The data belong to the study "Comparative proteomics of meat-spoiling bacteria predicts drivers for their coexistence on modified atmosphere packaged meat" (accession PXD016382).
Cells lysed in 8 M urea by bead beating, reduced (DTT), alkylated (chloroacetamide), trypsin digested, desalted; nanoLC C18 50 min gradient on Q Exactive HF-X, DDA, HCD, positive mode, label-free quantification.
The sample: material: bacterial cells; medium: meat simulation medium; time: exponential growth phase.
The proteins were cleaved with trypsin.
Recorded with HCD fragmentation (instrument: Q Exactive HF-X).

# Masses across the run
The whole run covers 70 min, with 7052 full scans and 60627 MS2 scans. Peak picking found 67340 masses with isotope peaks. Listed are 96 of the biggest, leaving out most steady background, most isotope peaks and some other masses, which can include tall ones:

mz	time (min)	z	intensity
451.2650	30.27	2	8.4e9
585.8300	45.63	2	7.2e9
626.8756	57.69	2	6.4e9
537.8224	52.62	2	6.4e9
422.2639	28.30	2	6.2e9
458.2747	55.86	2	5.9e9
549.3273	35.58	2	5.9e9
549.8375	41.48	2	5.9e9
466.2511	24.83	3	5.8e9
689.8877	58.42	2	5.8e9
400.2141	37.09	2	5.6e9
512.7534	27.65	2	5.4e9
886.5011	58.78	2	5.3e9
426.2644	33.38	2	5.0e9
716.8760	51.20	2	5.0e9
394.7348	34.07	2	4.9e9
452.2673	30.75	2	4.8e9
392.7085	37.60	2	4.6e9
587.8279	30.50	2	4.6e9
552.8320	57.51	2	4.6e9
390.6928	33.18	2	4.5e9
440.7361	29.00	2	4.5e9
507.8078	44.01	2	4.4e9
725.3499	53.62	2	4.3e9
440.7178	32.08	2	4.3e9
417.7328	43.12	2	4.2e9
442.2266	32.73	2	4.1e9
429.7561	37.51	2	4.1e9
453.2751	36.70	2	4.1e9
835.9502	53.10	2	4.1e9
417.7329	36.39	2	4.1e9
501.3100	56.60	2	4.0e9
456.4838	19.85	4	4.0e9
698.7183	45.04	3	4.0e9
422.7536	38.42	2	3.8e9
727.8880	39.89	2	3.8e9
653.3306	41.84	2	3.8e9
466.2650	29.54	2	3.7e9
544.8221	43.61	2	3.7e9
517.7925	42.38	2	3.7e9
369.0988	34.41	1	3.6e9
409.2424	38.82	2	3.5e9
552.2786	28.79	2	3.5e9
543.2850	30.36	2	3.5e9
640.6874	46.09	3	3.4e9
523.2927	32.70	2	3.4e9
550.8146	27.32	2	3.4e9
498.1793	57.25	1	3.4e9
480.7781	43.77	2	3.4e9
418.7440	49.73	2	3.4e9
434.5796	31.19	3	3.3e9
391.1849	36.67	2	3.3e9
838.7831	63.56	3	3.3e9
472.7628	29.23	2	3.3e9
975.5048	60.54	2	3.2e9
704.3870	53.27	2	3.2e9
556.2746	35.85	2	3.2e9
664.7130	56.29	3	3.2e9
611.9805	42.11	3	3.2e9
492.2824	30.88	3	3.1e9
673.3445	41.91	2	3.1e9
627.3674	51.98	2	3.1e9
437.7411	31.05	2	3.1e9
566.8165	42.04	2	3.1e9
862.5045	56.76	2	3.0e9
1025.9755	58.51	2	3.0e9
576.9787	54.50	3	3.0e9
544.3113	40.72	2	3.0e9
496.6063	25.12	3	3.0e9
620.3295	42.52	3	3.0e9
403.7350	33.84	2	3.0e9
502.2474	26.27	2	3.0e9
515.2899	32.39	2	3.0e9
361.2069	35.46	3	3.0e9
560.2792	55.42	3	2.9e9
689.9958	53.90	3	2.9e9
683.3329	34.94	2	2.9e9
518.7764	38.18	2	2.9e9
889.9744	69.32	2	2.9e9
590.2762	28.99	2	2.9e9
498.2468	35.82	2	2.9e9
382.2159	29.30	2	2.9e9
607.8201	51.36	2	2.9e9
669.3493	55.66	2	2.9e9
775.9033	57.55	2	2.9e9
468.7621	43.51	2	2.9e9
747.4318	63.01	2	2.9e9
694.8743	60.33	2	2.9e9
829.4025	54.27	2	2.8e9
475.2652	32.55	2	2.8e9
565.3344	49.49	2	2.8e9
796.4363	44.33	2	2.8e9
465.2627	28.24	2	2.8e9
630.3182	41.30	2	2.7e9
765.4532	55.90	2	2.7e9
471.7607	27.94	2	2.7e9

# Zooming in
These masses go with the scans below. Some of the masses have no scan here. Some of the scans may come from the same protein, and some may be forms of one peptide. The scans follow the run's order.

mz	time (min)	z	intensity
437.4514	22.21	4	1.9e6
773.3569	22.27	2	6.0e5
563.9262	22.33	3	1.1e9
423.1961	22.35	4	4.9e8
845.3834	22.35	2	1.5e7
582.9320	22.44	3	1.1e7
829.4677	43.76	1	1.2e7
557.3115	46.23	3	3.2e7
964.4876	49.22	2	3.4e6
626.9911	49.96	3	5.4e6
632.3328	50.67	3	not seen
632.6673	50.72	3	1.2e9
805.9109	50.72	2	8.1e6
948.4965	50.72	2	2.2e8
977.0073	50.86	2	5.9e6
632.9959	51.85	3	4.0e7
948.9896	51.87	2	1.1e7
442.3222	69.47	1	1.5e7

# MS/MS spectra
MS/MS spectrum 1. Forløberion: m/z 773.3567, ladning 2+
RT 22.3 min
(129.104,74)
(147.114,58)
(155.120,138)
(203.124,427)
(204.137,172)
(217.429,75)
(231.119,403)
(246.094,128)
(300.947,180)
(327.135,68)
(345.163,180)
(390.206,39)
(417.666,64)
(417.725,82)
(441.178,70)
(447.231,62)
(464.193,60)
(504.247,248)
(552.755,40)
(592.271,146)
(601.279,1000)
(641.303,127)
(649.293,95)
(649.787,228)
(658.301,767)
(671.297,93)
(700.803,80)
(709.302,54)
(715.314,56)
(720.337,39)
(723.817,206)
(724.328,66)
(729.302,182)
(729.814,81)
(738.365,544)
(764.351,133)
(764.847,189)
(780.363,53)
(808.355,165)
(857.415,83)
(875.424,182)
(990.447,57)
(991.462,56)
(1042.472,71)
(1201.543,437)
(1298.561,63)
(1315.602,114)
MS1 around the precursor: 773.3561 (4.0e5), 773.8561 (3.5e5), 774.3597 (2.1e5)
Candidates:
1) VMNPNDHPHGGGEGK: 0.99
From: Large ribosomal subunit protein uL2 (rplB, A0AB35G078)
Peak identities: 129.10 [y1-H2O]; 147.11 [y1]; 203.12 [a2]; 204.14 [y2]; 231.12 [b2]; 246.09 [internal MN]; 327.14 [internal PND]; 345.16 [b3]; 390.21 [y4]; 441.18 [internal NPND]; 447.23 [y5]; 464.19 [internal PNDH]; 504.25 [y6]; 552.76 [y11^2]; 592.27 [y12-H2O^2]; 601.28 [y12^2]; 641.30 [y7]; 649.29 [y13-H2O^2]; 649.79 [y13-NH3^2]; 658.30 [y13^2]; 671.30 [b6]; 715.31 [y14-NH3^2]; 720.34 [y8-H2O]; 723.82 [y14^2]; 738.37 [y8]; 764.35 [precursor-H2O^2]; 764.85 [precursor-NH3^2]; 808.36 [b7]; 857.42 [y9-H2O]; 875.42 [y9]; 990.45 [y10]; 1042.47 [b9]; 1201.54 [y12]; 1298.56 [y13-NH3]; 1315.60 [y13]

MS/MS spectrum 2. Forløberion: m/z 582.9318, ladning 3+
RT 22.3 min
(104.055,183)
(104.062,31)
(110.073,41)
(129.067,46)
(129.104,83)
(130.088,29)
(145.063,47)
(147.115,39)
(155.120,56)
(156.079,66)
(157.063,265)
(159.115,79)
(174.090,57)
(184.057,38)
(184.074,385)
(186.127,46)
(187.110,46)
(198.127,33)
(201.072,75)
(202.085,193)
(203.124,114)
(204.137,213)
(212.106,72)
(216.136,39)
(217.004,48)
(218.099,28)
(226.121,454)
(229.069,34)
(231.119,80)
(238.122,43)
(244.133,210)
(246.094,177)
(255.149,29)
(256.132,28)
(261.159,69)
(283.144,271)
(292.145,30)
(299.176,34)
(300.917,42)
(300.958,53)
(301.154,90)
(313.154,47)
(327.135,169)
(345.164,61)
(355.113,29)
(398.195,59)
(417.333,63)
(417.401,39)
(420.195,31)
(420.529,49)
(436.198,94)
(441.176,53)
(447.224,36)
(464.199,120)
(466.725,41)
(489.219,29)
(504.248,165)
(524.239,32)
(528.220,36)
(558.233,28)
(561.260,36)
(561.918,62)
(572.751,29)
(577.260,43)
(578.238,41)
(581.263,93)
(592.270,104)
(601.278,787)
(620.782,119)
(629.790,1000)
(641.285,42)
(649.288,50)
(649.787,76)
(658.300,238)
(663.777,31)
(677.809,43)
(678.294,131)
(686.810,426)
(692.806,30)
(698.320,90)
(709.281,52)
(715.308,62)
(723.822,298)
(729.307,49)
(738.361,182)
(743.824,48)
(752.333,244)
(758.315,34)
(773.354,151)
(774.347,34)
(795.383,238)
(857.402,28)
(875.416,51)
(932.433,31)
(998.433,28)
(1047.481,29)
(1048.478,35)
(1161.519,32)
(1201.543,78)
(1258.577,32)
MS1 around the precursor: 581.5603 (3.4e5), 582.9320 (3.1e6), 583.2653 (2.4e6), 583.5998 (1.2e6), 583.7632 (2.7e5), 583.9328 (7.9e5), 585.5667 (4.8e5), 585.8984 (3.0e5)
Compared with scan 1, this peptide measures about 201.07 Da heavier. Shared peaks include that scan's y1, y2, y5 and y6.
Candidates:
1) GSVMNPNDHPH[+57.0215]GGGEGK: 0.65
From: Large ribosomal subunit protein uL2 (rplB, A0AB35G078), if the peptide is right
Peak identities: 104.06 [Imm-M]; 110.07 [Imm-H]; 129.10 [y1-H2O]; 130.09 [y1-NH3]; 145.06 [b2]; 147.12 [y1]; 186.13 [y2-H2O]; 187.11 [y2-NH3]; 203.12 [internal VM-CO]; 204.14 [y2]; 212.11 [internal NP]; 216.14 [a3]; 218.10 [internal MN-CO]; 226.12 [b3-H2O]; 231.12 [internal VM]; 244.13 [b3]; 246.09 [internal MN]; 292.15 [internal PH[+57.0215]]; 327.14 [internal PND]; 345.16 [internal VMN]; 398.20 [y8^2]; 441.18 [internal NPND]; 447.22 [y5]; 466.73 [y9^2]; 489.22 [b5]; 504.25 [y6]; 524.24 [y10^2]; 572.75 [y11-NH3^2]; 577.26 [precursor-NH3^3]; 581.26 [y11^2]; 620.78 [y12-H2O^2]; 629.79 [y12^2]; 677.81 [y13-H2O^2]; 678.29 [y13-NH3^2]; 686.81 [y13^2]; 743.82 [y14-NH3^2]; 752.33 [y14^2]; 795.38 [y8]; 932.43 [y9]; 1047.48 [y10]; 1048.48 [y10 13C]; 1161.52 [y11]; 1258.58 [y12]

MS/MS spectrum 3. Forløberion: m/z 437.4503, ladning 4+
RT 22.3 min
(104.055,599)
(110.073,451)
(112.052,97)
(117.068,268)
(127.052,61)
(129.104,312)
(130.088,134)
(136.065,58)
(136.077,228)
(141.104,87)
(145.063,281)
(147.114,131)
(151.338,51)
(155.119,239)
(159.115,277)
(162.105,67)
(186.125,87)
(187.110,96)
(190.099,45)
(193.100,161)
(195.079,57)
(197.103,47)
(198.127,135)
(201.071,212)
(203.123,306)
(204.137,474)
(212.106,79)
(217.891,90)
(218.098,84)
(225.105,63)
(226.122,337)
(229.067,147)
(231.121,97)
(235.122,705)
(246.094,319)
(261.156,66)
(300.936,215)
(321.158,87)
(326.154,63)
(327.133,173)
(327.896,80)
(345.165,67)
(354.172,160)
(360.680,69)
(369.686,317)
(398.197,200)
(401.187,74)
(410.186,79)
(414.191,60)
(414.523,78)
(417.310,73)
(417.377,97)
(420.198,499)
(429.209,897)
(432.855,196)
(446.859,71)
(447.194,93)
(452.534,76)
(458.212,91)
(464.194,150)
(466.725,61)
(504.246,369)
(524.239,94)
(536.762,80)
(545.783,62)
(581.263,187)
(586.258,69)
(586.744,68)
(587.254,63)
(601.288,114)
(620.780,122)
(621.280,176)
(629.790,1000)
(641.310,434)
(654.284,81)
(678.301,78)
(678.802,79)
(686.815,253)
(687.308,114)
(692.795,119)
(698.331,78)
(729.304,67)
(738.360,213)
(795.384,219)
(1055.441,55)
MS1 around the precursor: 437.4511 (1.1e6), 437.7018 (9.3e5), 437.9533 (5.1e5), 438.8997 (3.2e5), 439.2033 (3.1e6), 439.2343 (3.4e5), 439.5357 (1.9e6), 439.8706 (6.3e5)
Compared with scan 1, the neutral mass is about 201.07 Da heavier. Shared peaks include that scan's y1, y2, y6, y7 and y8.
Candidates:
1) GSVMNPNDH[+57.0215]PHGGGEGK: 0.60
2) GSVMNPNDHPH[+57.0215]GGGEGK: 0.15
The doubt is over which residue is modified.
From: Large ribosomal subunit protein uL2 (rplB, A0AB35G078), if the peptide is right
Peak identities, assuming the first: 104.06 [Imm-M]; 110.07 [Imm-H]; 117.07 [a2]; 127.05 [b2-H2O]; 129.10 [y1-H2O]; 130.09 [y1-NH3]; 145.06 [b2]; 147.11 [y1]; 186.13 [y2-H2O]; 187.11 [y2-NH3]; 203.12 [internal VM-CO]; 204.14 [y2]; 212.11 [internal NP]; 218.10 [internal MN-CO]; 226.12 [b3-H2O]; 231.12 [internal VM]; 235.12 [internal PH]; 246.09 [internal MN]; 321.16 [y7^2]; 327.13 [internal PND]; 345.17 [internal VMN]; 360.68 [y8-H2O^2]; 369.69 [y8^2]; 420.20 [y12^3]; 429.21 [y5-H2O]; 458.21 [y13^3]; 466.73 [y9^2]; 504.25 [y6]; 524.24 [y10^2]; 581.26 [y11^2]; 620.78 [y12-H2O^2]; 621.28 [y12-NH3^2]; 629.79 [y12^2]; 641.31 [y7]; 678.30 [y13-NH3^2]; 678.80 [y13-NH3^2 13C]; 686.82 [y13^2]; 738.36 [y8]

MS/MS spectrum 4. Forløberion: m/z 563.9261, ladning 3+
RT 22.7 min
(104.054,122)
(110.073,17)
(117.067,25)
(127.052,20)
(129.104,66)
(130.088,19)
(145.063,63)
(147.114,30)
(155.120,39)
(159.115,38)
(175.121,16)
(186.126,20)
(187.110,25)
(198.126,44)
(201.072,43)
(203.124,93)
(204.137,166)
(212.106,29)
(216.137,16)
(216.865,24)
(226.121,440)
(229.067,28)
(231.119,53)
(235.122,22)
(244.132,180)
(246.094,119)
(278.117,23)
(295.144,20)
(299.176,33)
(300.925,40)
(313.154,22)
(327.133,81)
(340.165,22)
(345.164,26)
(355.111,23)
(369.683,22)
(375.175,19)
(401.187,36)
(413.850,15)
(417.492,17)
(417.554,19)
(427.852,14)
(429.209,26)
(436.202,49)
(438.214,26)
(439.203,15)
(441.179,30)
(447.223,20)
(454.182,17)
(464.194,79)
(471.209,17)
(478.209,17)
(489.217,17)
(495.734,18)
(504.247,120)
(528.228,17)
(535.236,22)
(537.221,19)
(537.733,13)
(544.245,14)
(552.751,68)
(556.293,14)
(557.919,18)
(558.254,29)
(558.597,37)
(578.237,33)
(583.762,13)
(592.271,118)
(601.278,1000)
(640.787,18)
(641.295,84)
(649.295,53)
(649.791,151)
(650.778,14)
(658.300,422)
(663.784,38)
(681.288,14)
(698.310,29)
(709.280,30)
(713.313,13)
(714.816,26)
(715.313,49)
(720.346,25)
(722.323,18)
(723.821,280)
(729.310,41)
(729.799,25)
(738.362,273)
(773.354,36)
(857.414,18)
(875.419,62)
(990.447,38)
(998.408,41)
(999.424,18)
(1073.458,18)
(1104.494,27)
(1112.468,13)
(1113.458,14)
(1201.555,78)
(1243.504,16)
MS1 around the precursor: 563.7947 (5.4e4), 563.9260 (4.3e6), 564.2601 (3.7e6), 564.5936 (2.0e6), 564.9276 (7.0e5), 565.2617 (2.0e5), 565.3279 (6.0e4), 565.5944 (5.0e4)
Relative to scan 1, the neutral mass is about 144.06 Da heavier. The peaks in common include that scan's y8, y9, y10, y11^2, y12, y12^2, y13^2 and y14^2. Moved by the same mass: scan 1's b2 to 375.18 (b4 here), b3 to 489.22 (b5 here).
Candidates:
1) GSVMNPNDHPHGGGEGK: 0.99
From: Large ribosomal subunit protein uL2 (rplB, A0AB35G078)
Peak identities: 104.05 [Imm-M]; 110.07 [Imm-H]; 117.07 [a2]; 127.05 [b2-H2O]; 129.10 [y1-H2O]; 130.09 [y1-NH3]; 145.06 [b2]; 147.11 [y1]; 186.13 [y2-H2O]; 187.11 [y2-NH3]; 203.12 [internal VM-CO]; 204.14 [y2]; 212.11 [internal NP]; 216.14 [a3]; 226.12 [b3-H2O]; 231.12 [internal VM]; 235.12 [internal HP]; 244.13 [b3]; 246.09 [internal MN]; 327.13 [internal PND]; 345.16 [internal VMN]; 369.68 [y8^2]; 375.18 [b4]; 429.21 [y5-H2O]; 438.21 [y9^2]; 441.18 [internal NPND]; 447.22 [y5]; 464.19 [internal PNDH]; 471.21 [b5-H2O]; 489.22 [b5]; 495.73 [y10^2]; 504.25 [y6]; 535.24 [internal PHGGGE]; 552.75 [y11^2]; 557.92 [precursor-H2O^3]; 558.25 [precursor-NH3^3]; 592.27 [y12-H2O^2]; 601.28 [y12^2]; 649.30 [y13-H2O^2]; 649.79 [y13-NH3^2]; 650.78 [b13^2]; 658.30 [y13^2]; 698.31 [internal PNDHPH]; 714.82 [y14-H2O^2]; 715.31 [y14-NH3^2]; 720.35 [y8-H2O]; 723.82 [y14^2]; 738.36 [y8]; 773.35 [y15^2]; 857.41 [y9-H2O]; 875.42 [y9]; 990.45 [y10]; 1104.49 [y11]; 1201.56 [y12]

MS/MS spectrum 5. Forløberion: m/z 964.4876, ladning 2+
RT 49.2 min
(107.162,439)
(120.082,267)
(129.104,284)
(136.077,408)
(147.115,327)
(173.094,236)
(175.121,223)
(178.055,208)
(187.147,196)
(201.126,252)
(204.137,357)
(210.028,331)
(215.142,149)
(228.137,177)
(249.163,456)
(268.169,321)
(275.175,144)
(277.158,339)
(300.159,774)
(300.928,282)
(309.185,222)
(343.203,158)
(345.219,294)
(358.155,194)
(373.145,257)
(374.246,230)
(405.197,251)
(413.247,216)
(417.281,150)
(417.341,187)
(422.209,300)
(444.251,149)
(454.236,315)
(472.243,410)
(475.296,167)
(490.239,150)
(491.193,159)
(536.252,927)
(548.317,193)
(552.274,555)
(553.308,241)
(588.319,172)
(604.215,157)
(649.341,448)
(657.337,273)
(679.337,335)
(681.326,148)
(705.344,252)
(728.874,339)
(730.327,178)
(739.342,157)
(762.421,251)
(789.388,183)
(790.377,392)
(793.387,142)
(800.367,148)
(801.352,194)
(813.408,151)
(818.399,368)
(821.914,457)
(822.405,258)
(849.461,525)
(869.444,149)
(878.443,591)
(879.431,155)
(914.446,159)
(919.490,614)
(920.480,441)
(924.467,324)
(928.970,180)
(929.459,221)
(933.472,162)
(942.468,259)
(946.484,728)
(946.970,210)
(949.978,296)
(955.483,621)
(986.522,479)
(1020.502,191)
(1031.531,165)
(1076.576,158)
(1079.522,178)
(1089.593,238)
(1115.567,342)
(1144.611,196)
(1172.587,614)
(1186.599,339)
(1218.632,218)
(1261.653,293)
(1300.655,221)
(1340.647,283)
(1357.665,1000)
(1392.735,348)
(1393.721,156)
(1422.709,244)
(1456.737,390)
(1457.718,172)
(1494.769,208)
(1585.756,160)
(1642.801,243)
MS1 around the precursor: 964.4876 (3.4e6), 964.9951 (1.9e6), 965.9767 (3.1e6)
Candidates:
1) ATIGEVGNAEHSLINW[+31.9898]GK: 0.90
From: Large ribosomal subunit protein uL2 (rplB, A0AB35G078)
Peak identities: 129.10 [y1-H2O]; 147.12 [y1]; 173.09 [b2]; 204.14 [y2]; 268.17 [b3-H2O]; 300.16 [internal IGE]; 343.20 [b4]; 422.21 [y3]; 444.25 [a5]; 454.24 [b5-H2O]; 472.24 [b5]; 536.25 [y4]; 553.31 [b6-H2O]; 649.34 [y5]; 679.34 [y12^2]; 728.87 [y13^2]; 762.42 [y6]; 793.39 [y14^2]; 813.41 [b9]; 821.91 [y15^2]; 849.46 [y7]; 869.44 [y16-H2O^2]; 878.44 [y16^2]; 924.47 [b10-H2O]; 928.97 [y17^2]; 942.47 [b10]; 955.48 [precursor-H2O^2]; 986.52 [y8]; 1079.52 [b11]; 1115.57 [y9]; 1186.60 [y10]; 1261.65 [b13-H2O]; 1300.66 [y11]; 1340.65 [y12-NH3]; 1357.67 [y12]; 1392.74 [b14]; 1456.74 [y13]; 1585.76 [y14]; 1642.80 [y15]

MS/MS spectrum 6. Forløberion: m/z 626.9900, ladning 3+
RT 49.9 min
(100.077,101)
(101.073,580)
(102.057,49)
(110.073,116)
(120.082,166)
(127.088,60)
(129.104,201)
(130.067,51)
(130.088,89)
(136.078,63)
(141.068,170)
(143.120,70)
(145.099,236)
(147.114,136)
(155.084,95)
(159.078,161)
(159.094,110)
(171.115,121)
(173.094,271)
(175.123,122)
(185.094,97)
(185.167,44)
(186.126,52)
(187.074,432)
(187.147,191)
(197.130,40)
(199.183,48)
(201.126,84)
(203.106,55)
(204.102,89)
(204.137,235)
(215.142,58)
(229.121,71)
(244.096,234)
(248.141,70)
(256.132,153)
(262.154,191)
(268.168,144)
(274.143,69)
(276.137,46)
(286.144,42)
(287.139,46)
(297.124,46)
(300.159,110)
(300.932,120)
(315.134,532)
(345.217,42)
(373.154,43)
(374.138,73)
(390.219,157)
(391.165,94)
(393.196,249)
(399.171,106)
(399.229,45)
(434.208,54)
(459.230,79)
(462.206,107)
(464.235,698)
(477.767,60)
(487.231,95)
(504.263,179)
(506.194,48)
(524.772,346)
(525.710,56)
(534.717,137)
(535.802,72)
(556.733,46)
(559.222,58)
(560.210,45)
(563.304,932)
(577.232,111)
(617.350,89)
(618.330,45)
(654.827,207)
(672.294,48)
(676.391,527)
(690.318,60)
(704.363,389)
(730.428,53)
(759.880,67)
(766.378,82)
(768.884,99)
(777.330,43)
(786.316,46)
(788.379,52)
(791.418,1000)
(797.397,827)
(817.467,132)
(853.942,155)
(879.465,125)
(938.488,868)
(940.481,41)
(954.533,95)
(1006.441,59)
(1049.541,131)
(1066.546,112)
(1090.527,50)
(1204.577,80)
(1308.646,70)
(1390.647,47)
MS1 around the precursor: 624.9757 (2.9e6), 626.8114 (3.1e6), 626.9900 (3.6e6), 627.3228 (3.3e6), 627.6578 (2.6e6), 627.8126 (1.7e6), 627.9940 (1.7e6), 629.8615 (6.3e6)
Against scan 5, this peptide measures about 49.01 Da lighter. Recurring here: that scan's b2, y1 and y2. Moved by the same mass, divided by the ion's charge: that scan's y12 to 1308.65, y12^2 to 654.83, y13^2 to 704.36, y14^2 to 768.88, y15^2 to 797.40.
Candidates:
1) ATIGEVGN[-17.0265]AEHSLINWGK: 0.60
From: Large ribosomal subunit protein uL2 (rplB, A0AB35G078), if the peptide is right
Peak identities: 102.06 [Imm-E]; 110.07 [Imm-H]; 129.10 [y1-H2O]; 130.09 [y1-NH3]; 145.10 [a2]; 147.11 [y1]; 155.08 [b2-H2O]; 159.09 [Imm-W]; 173.09 [b2]; 186.13 [y2-H2O]; 204.14 [y2]; 268.17 [b3-H2O]; 286.14 [internal GEV]; 300.16 [internal IGE]; 390.22 [y3]; 399.23 [internal IGEV]; 477.77 [y8^2]; 487.23 [y4-NH3]; 504.26 [y4]; 617.35 [y5]; 654.83 [y12^2]; 704.36 [y13^2]; 730.43 [y6]; 759.88 [y14-H2O^2]; 768.88 [y14^2]; 797.40 [y15^2]; 817.47 [y7]; 853.94 [y16^2]; 954.53 [y8]; 1066.55 [y9-NH3]; 1308.65 [y12]

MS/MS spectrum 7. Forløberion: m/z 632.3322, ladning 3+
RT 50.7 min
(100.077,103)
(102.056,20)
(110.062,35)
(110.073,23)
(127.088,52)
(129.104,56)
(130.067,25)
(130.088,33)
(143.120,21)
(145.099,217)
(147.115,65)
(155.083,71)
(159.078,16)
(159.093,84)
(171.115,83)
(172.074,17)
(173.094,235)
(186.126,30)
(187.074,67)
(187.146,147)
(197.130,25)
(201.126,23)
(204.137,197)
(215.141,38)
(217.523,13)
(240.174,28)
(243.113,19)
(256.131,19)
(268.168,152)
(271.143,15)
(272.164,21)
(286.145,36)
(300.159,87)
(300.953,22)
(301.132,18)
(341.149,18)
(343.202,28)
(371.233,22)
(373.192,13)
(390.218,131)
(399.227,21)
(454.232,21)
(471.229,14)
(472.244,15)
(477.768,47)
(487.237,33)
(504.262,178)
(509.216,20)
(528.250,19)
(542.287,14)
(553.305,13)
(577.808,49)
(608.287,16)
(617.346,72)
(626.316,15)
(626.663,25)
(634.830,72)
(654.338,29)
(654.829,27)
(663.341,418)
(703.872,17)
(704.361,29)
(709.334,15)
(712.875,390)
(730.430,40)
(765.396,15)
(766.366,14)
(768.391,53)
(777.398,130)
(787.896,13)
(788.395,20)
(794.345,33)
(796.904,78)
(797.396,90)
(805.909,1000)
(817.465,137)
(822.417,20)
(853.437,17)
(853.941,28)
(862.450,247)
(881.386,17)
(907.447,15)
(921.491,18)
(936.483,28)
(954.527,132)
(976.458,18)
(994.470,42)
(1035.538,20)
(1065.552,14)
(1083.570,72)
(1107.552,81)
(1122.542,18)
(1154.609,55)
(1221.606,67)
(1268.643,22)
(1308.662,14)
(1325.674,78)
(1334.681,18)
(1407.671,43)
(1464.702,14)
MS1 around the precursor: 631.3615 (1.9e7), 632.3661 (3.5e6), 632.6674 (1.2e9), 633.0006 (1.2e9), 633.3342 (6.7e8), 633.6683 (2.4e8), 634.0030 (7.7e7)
Candidates:
1) GEVGNAEHSLINWGKAGR: 0.50
From: Large ribosomal subunit protein uL2 (rplB, A0AB35G078), if the peptide is right
Peak identities: 102.06 [Imm-E]; 110.07 [Imm-H]; 159.08 [a2]; 159.09 [Imm-W]; 187.07 [b2]; 286.15 [b3]; 528.25 [b6]; 626.32 [precursor-H2O^3]; 626.66 [precursor-NH3^3]; 768.39 [y14-NH3^2]; 787.90 [b15-H2O^2]; 788.40 [b15-NH3^2]; 794.35 [b8]; 796.90 [b15^2]; 881.39 [b9]; 976.46 [b10-H2O]; 994.47 [b10]; 1107.55 [b11]; 1221.61 [b12]; 1407.67 [b13]; 1464.70 [b14]

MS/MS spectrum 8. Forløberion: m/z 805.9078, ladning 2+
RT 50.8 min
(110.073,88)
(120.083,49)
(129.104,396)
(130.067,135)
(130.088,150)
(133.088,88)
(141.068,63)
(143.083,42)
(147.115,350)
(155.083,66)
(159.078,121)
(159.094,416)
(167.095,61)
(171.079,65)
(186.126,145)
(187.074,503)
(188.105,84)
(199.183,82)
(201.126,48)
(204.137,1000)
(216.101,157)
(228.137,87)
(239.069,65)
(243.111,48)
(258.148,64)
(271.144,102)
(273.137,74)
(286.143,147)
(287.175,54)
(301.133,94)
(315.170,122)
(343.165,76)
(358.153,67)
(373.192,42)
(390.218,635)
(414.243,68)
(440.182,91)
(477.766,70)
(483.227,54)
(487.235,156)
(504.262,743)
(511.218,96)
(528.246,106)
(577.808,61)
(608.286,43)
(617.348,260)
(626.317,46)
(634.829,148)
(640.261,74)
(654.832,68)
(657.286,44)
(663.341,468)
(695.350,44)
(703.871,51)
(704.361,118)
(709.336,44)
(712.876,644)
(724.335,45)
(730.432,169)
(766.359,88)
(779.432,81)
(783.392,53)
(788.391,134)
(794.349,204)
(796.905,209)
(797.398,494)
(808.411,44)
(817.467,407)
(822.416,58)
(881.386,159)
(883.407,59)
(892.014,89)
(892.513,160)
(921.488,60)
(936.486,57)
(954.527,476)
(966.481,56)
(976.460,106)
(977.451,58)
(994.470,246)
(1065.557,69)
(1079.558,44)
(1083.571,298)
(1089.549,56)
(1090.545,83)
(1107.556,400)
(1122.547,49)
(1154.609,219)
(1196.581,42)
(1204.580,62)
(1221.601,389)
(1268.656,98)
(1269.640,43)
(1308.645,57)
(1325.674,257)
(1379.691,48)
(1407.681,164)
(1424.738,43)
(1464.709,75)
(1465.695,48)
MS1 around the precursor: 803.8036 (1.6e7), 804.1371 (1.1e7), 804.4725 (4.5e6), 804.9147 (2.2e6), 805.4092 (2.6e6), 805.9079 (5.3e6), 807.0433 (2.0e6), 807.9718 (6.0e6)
Compared with scan 5, this peptide measures about 317.16 Da lighter. Shared peaks include that scan's y1 and y2. Moved by the same mass, divided by the ion's charge: scan 5's y15^2 to 663.34 (y12^2 here).
Candidates:
1) GEVGNAEHSLINWGK: 0.99
From: Large ribosomal subunit protein uL2 (rplB, A0AB35G078)
Peak identities: 110.07 [Imm-H]; 129.10 [y1-H2O]; 130.09 [y1-NH3]; 147.12 [y1]; 159.08 [a2]; 159.09 [Imm-W]; 186.13 [y2-H2O]; 187.07 [b2]; 201.13 [internal SL]; 204.14 [y2]; 228.14 [internal IN]; 243.11 [internal GNA]; 258.15 [a3]; 271.14 [internal VGN]; 273.14 [internal NW-CO]; 286.14 [b3]; 301.13 [internal NW]; 315.17 [a4]; 343.17 [b4]; 358.15 [internal NWG]; 373.19 [y3-NH3]; 390.22 [y3]; 440.18 [b5-NH3]; 477.77 [y8^2]; 487.24 [y4-NH3]; 504.26 [y4]; 511.22 [b6-NH3]; 528.25 [b6]; 577.81 [y10^2]; 617.35 [y5]; 626.32 [y11-NH3^2]; 634.83 [y11^2]; 640.26 [b7-NH3]; 654.83 [y12-NH3^2]; 657.29 [b7]; 663.34 [y12^2]; 703.87 [y13-H2O^2]; 704.36 [y13-NH3^2]; 712.88 [y13^2]; 730.43 [y6]; 766.36 [a8]; 794.35 [b8]; 796.91 [precursor-H2O^2]; 797.40 [precursor-NH3^2]; 817.47 [y7]; 881.39 [b9]; 954.53 [y8]; 966.48 [a10]; 976.46 [b10-H2O]; 977.45 [b10-NH3]; 994.47 [b10]; 1065.56 [y9-H2O]; 1079.56 [a11]; 1083.57 [y9]; 1089.55 [b11-H2O]; 1107.56 [b11]; 1154.61 [y10]; 1204.58 [b12-NH3]; 1221.60 [b12]; 1268.66 [y11]; 1308.65 [y12-NH3]; 1325.67 [y12]; 1379.69 [a13]; 1407.68 [b13]; 1424.74 [y13]; 1464.71 [b14]

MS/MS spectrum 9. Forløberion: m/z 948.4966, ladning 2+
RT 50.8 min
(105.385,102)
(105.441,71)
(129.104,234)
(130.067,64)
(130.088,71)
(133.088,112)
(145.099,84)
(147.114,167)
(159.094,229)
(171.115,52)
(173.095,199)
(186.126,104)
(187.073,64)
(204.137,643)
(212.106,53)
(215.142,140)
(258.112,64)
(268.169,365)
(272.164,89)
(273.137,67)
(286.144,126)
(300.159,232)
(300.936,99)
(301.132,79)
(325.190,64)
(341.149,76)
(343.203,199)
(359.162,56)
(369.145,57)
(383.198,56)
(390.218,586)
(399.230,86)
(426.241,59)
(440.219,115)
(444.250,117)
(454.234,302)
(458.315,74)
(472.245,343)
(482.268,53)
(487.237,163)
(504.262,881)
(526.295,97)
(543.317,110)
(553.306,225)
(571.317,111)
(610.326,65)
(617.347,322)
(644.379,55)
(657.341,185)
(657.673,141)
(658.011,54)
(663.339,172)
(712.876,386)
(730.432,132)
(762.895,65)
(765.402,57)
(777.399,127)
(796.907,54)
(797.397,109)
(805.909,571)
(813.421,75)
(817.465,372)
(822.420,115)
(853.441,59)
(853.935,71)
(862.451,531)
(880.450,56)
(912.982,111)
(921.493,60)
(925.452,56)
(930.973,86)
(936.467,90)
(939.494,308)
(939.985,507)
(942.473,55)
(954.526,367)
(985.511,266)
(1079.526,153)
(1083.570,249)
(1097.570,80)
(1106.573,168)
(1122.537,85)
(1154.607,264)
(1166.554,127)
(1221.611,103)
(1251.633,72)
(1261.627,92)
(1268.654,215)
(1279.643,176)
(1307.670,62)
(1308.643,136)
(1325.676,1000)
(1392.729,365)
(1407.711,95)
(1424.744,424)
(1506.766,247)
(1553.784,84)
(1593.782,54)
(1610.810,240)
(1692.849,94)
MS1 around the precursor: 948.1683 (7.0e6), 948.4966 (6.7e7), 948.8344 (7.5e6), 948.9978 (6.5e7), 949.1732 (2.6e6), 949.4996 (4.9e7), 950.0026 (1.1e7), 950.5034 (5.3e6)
Compared with scan 5, this peptide measures about 31.98 Da lighter. Recurring here: that scan's b2, b4, b5, b9, b11, b14, y1 and y2. Shifted by that mass: scan 5's y3 to 390.22, y4 to 504.26, y5 to 617.35, y6 to 730.43, y7 to 817.47.
Candidates:
1) ATIGEVGNAEHSLINWGK: 0.99
From: Large ribosomal subunit protein uL2 (rplB, A0AB35G078)
Peak identities: 129.10 [y1-H2O]; 130.09 [y1-NH3]; 145.10 [a2]; 147.11 [y1]; 159.09 [Imm-W]; 171.12 [internal IG]; 173.10 [b2]; 186.13 [y2-H2O]; 187.07 [internal GE]; 204.14 [y2]; 215.14 [internal TI]; 268.17 [b3-H2O]; 272.16 [internal TIG]; 273.14 [internal NW-CO]; 286.14 [internal GEV]; 300.16 [internal IGE]; 301.13 [internal NW]; 325.19 [b4-H2O]; 343.20 [b4]; 390.22 [y3]; 399.23 [internal IGEV]; 444.25 [a5]; 454.23 [b5-H2O]; 472.25 [b5]; 487.24 [y4-NH3]; 504.26 [y4]; 543.32 [a6]; 553.31 [b6-H2O]; 571.32 [b6]; 610.33 [b7-H2O]; 617.35 [y5]; 663.34 [y12^2]; 712.88 [y13^2]; 730.43 [y6]; 777.40 [y14^2]; 796.91 [y15-H2O^2]; 797.40 [y15-NH3^2]; 805.91 [y15^2]; 813.42 [b9]; 817.47 [y7]; 853.44 [y16-H2O^2]; 853.94 [y16-NH3^2]; 862.45 [y16^2]; 912.98 [y17^2]; 939.49 [precursor-H2O^2]; 939.99 [precursor-NH3^2]; 954.53 [y8]; 1079.53 [b11]; 1083.57 [y9]; 1154.61 [y10]; 1166.55 [b12]; 1251.63 [y11-NH3]; 1261.63 [b13-H2O]; 1268.65 [y11]; 1279.64 [b13]; 1307.67 [y12-H2O]; 1308.64 [y12-NH3]; 1325.68 [y12]; 1392.73 [b14]; 1407.71 [y13-NH3]; 1424.74 [y13]; 1506.77 [b15]; 1553.78 [y14]; 1593.78 [y15-NH3]; 1610.81 [y15]; 1692.85 [b16]

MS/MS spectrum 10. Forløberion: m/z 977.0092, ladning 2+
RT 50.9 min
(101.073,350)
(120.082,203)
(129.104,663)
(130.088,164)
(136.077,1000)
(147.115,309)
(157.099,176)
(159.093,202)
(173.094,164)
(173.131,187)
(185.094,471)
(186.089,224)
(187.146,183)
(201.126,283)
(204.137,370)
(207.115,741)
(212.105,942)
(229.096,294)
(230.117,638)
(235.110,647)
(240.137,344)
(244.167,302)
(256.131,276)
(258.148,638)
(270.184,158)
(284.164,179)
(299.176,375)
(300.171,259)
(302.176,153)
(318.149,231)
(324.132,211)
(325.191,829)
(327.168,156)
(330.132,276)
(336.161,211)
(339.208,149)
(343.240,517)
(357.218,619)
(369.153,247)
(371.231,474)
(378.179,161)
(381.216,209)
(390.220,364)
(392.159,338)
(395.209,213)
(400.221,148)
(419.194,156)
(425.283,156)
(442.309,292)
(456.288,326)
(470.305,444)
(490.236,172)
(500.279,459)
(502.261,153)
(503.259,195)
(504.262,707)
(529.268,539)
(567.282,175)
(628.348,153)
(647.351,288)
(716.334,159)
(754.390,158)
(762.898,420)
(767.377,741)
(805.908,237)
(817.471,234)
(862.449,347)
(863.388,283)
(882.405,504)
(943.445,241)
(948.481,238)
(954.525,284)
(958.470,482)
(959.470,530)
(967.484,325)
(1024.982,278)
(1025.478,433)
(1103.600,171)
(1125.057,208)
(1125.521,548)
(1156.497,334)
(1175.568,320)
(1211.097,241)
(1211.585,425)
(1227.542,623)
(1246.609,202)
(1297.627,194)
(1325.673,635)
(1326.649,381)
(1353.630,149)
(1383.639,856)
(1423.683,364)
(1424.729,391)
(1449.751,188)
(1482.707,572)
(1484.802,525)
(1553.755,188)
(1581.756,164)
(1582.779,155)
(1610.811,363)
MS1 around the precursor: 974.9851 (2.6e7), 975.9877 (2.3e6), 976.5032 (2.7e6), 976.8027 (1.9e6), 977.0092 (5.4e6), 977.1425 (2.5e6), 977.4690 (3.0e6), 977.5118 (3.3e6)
Against scan 9, the neutral mass is about 57.03 Da heavier. The peaks in common include scan 9's y4, y7, y8, y12, y13, y15, y15^2 and y16^2. Moved by the same mass: that scan's b2 to 230.12, b4 to 400.22, b5 to 529.27, b14 to 1449.75.
Candidates:
1) [+57.0215]-ATIGEVGNAEHSLINWGK: 0.75
From: Large ribosomal subunit protein uL2 (rplB, A0AB35G078), if the peptide is right
Peak identities: 101.07 [a1]; 129.10 [y1-H2O]; 130.09 [y1-NH3]; 147.12 [y1]; 159.09 [Imm-W]; 204.14 [y2]; 212.11 [b2-H2O]; 230.12 [b2]; 325.19 [b3-H2O]; 390.22 [y3]; 400.22 [b4]; 504.26 [y4]; 529.27 [b5]; 805.91 [y15^2]; 817.47 [y7]; 862.45 [y16^2]; 954.53 [y8]; 1325.67 [y12]; 1424.73 [y13]; 1449.75 [b14]; 1610.81 [y15]

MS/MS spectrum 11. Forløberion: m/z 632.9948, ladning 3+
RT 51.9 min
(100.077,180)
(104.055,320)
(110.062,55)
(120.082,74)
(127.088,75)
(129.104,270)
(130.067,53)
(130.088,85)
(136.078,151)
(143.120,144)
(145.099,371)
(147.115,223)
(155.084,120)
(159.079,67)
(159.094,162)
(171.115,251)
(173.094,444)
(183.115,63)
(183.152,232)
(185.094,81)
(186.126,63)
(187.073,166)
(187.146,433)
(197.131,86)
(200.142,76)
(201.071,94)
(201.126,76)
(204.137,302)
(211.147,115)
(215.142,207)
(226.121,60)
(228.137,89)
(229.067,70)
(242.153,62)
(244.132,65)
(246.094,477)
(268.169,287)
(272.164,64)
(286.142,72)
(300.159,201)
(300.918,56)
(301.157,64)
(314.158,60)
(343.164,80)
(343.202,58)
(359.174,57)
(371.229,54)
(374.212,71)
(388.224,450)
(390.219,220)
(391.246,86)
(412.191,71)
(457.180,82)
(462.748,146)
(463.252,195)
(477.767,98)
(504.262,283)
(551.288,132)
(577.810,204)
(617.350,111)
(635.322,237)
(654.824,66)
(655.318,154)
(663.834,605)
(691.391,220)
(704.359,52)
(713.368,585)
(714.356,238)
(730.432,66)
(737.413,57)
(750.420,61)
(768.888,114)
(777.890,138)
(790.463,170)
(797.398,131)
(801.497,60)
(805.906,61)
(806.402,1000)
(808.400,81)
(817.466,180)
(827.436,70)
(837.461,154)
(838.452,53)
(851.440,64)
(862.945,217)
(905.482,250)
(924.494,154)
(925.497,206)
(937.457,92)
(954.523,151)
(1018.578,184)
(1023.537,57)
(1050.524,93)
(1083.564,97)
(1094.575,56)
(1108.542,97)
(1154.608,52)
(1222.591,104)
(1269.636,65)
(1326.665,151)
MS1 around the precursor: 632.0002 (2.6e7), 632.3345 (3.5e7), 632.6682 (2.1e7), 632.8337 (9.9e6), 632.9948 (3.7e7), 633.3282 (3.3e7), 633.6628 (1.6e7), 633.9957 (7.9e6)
Relative to scan 9, the neutral mass is about 0.98 Da heavier. The peaks in common include scan 9's y3, y4, y5, y6, y7, y8, y9 and y10. Moved by the same mass, divided by the ion's charge: that scan's y11 to 1269.64, y12 to 1326.67, y12^2 to 663.83, y13^2 to 713.37, y14^2 to 777.89.
Candidates:
1) ATIGEVGN[+0.9840]AEHSLINWGK: 0.99
From: Large ribosomal subunit protein uL2 (rplB, A0AB35G078)
Peak identities: 129.10 [y1-H2O]; 130.09 [y1-NH3]; 143.12 [internal IG-CO]; 145.10 [a2]; 147.12 [y1]; 155.08 [b2-H2O]; 159.08 [internal GE-CO]; 159.09 [Imm-W]; 171.12 [internal IG]; 173.09 [b2]; 183.12 [internal SL-H2O]; 186.13 [y2-H2O]; 187.07 [internal GE]; 187.15 [internal TI-CO]; 197.13 [internal TI-H2O]; 200.14 [internal IN-CO]; 201.13 [internal SL]; 204.14 [y2]; 215.14 [internal TI]; 228.14 [internal IN]; 268.17 [b3-H2O]; 272.16 [internal TIG]; 286.14 [internal GEV]; 300.16 [internal IGE]; 343.16 [internal GEVG]; 343.20 [b4]; 390.22 [y3]; 477.77 [y8^2]; 504.26 [y4]; 577.81 [y10^2]; 617.35 [y5]; 635.32 [y11^2]; 654.82 [y12-H2O^2]; 655.32 [y12-NH3^2]; 663.83 [y12^2]; 704.36 [y13-H2O^2]; 713.37 [y13^2]; 730.43 [y6]; 768.89 [y14-H2O^2]; 777.89 [y14^2]; 797.40 [y15-H2O^2]; 806.40 [y15^2]; 817.47 [y7]; 862.95 [y16^2]; 954.52 [y8]; 1083.56 [y9]; 1154.61 [y10]; 1269.64 [y11]; 1326.67 [y12]

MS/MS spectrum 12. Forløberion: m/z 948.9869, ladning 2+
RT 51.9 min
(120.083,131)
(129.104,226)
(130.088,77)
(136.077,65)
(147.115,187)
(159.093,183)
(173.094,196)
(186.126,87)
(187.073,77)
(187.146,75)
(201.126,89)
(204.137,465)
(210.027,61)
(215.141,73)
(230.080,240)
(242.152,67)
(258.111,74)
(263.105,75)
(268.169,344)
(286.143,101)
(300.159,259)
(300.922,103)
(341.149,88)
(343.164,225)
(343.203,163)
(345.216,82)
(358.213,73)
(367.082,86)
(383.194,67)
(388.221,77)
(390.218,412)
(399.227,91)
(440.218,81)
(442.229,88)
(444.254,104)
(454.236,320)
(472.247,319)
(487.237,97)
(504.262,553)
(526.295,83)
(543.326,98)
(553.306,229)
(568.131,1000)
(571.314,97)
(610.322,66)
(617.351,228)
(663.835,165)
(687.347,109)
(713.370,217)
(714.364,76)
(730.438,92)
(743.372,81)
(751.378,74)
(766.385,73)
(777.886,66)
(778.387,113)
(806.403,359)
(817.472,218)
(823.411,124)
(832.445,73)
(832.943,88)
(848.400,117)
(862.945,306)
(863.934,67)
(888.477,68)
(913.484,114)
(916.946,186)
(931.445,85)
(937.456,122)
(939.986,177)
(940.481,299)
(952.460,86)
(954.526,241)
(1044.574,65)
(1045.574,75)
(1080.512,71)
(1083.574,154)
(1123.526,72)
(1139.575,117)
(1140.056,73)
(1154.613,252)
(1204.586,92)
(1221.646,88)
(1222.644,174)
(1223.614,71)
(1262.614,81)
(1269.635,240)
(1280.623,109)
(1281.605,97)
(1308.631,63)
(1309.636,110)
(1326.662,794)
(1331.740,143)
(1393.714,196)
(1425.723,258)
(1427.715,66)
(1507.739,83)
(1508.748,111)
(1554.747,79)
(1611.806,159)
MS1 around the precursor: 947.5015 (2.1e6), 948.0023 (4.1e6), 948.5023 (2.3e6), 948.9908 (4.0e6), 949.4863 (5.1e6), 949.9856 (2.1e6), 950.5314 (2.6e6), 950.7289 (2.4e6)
The same neutral mass as scan 11, at another charge and at about the same time. The peaks in common include that scan's y10, y11, y12, y12^2, y13^2, y14^2, y15^2 and y16^2.
Candidates:
1) ATIGEVGN[+0.9840]AEHSLINWGK: 0.99
From: Large ribosomal subunit protein uL2 (rplB, A0AB35G078)
Peak identities: 129.10 [y1-H2O]; 130.09 [y1-NH3]; 147.12 [y1]; 159.09 [Imm-W]; 173.09 [b2]; 186.13 [y2-H2O]; 187.07 [internal GE]; 187.15 [internal TI-CO]; 201.13 [internal SL]; 204.14 [y2]; 215.14 [internal TI]; 268.17 [b3-H2O]; 286.14 [internal GEV]; 300.16 [internal IGE]; 343.16 [internal GEVG]; 343.20 [b4]; 390.22 [y3]; 399.23 [internal IGEV]; 444.25 [a5]; 454.24 [b5-H2O]; 472.25 [b5]; 487.24 [y4-NH3]; 504.26 [y4]; 553.31 [b6-H2O]; 571.31 [b6]; 610.32 [b7-H2O]; 617.35 [y5]; 663.84 [y12^2]; 713.37 [y13^2]; 730.44 [y6]; 743.37 [b8]; 777.89 [y14^2]; 778.39 [y14^2 13C]; 806.40 [y15^2]; 817.47 [y7]; 862.95 [y16^2]; 939.99 [precursor-H2O^2]; 940.48 [precursor-NH3^2]; 954.53 [y8]; 1080.51 [b11]; 1083.57 [y9]; 1154.61 [y10]; 1262.61 [b13-H2O]; 1269.64 [y11]; 1280.62 [b13]; 1309.64 [y12-NH3]; 1326.66 [y12]; 1393.71 [b14]; 1425.72 [y13]; 1611.81 [y15]

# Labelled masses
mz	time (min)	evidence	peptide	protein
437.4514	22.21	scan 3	GSVMNPNDH[+57.0215]PHGGGEGK (uncertain)	rplB, if the peptide is right
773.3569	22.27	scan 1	VMNPNDHPHGGGEGK	rplB
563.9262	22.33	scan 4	GSVMNPNDHPHGGGEGK	rplB
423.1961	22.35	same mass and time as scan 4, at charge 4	GSVMNPNDHPHGGGEGK	rplB
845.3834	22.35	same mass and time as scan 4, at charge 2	GSVMNPNDHPHGGGEGK	rplB
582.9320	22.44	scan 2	GSVMNPNDHPH[+57.0215]GGGEGK (uncertain)	rplB, if the peptide is right
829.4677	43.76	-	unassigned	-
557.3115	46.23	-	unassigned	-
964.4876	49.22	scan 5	ATIGEVGNAEHSLINW[+31.9898]GK	rplB
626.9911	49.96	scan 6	ATIGEVGN[-17.0265]AEHSLINWGK (uncertain)	rplB, if the peptide is right
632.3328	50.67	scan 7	GEVGNAEHSLINWGKAGR (uncertain)	rplB, if the peptide is right
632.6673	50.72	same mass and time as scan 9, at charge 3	ATIGEVGNAEHSLINWGK	rplB
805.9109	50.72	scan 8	GEVGNAEHSLINWGK	rplB
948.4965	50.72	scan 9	ATIGEVGNAEHSLINWGK	rplB
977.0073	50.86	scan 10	[+57.0215]-ATIGEVGNAEHSLINWGK (uncertain)	rplB, if the peptide is right
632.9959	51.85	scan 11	ATIGEVGN[+0.9840]AEHSLINWGK	rplB
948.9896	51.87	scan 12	ATIGEVGN[+0.9840]AEHSLINWGK	rplB
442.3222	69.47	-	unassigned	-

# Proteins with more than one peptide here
- Scans 1, 4, 5, 8, 9, 11 and 12: 4 peptides of Large ribosomal subunit protein uL2 (rplB, A0AB35G078). These scans cover residues 190-207 and 222-238 of its 277 residues. Scans 2, 3, 6, 7 and 10 may belong here too.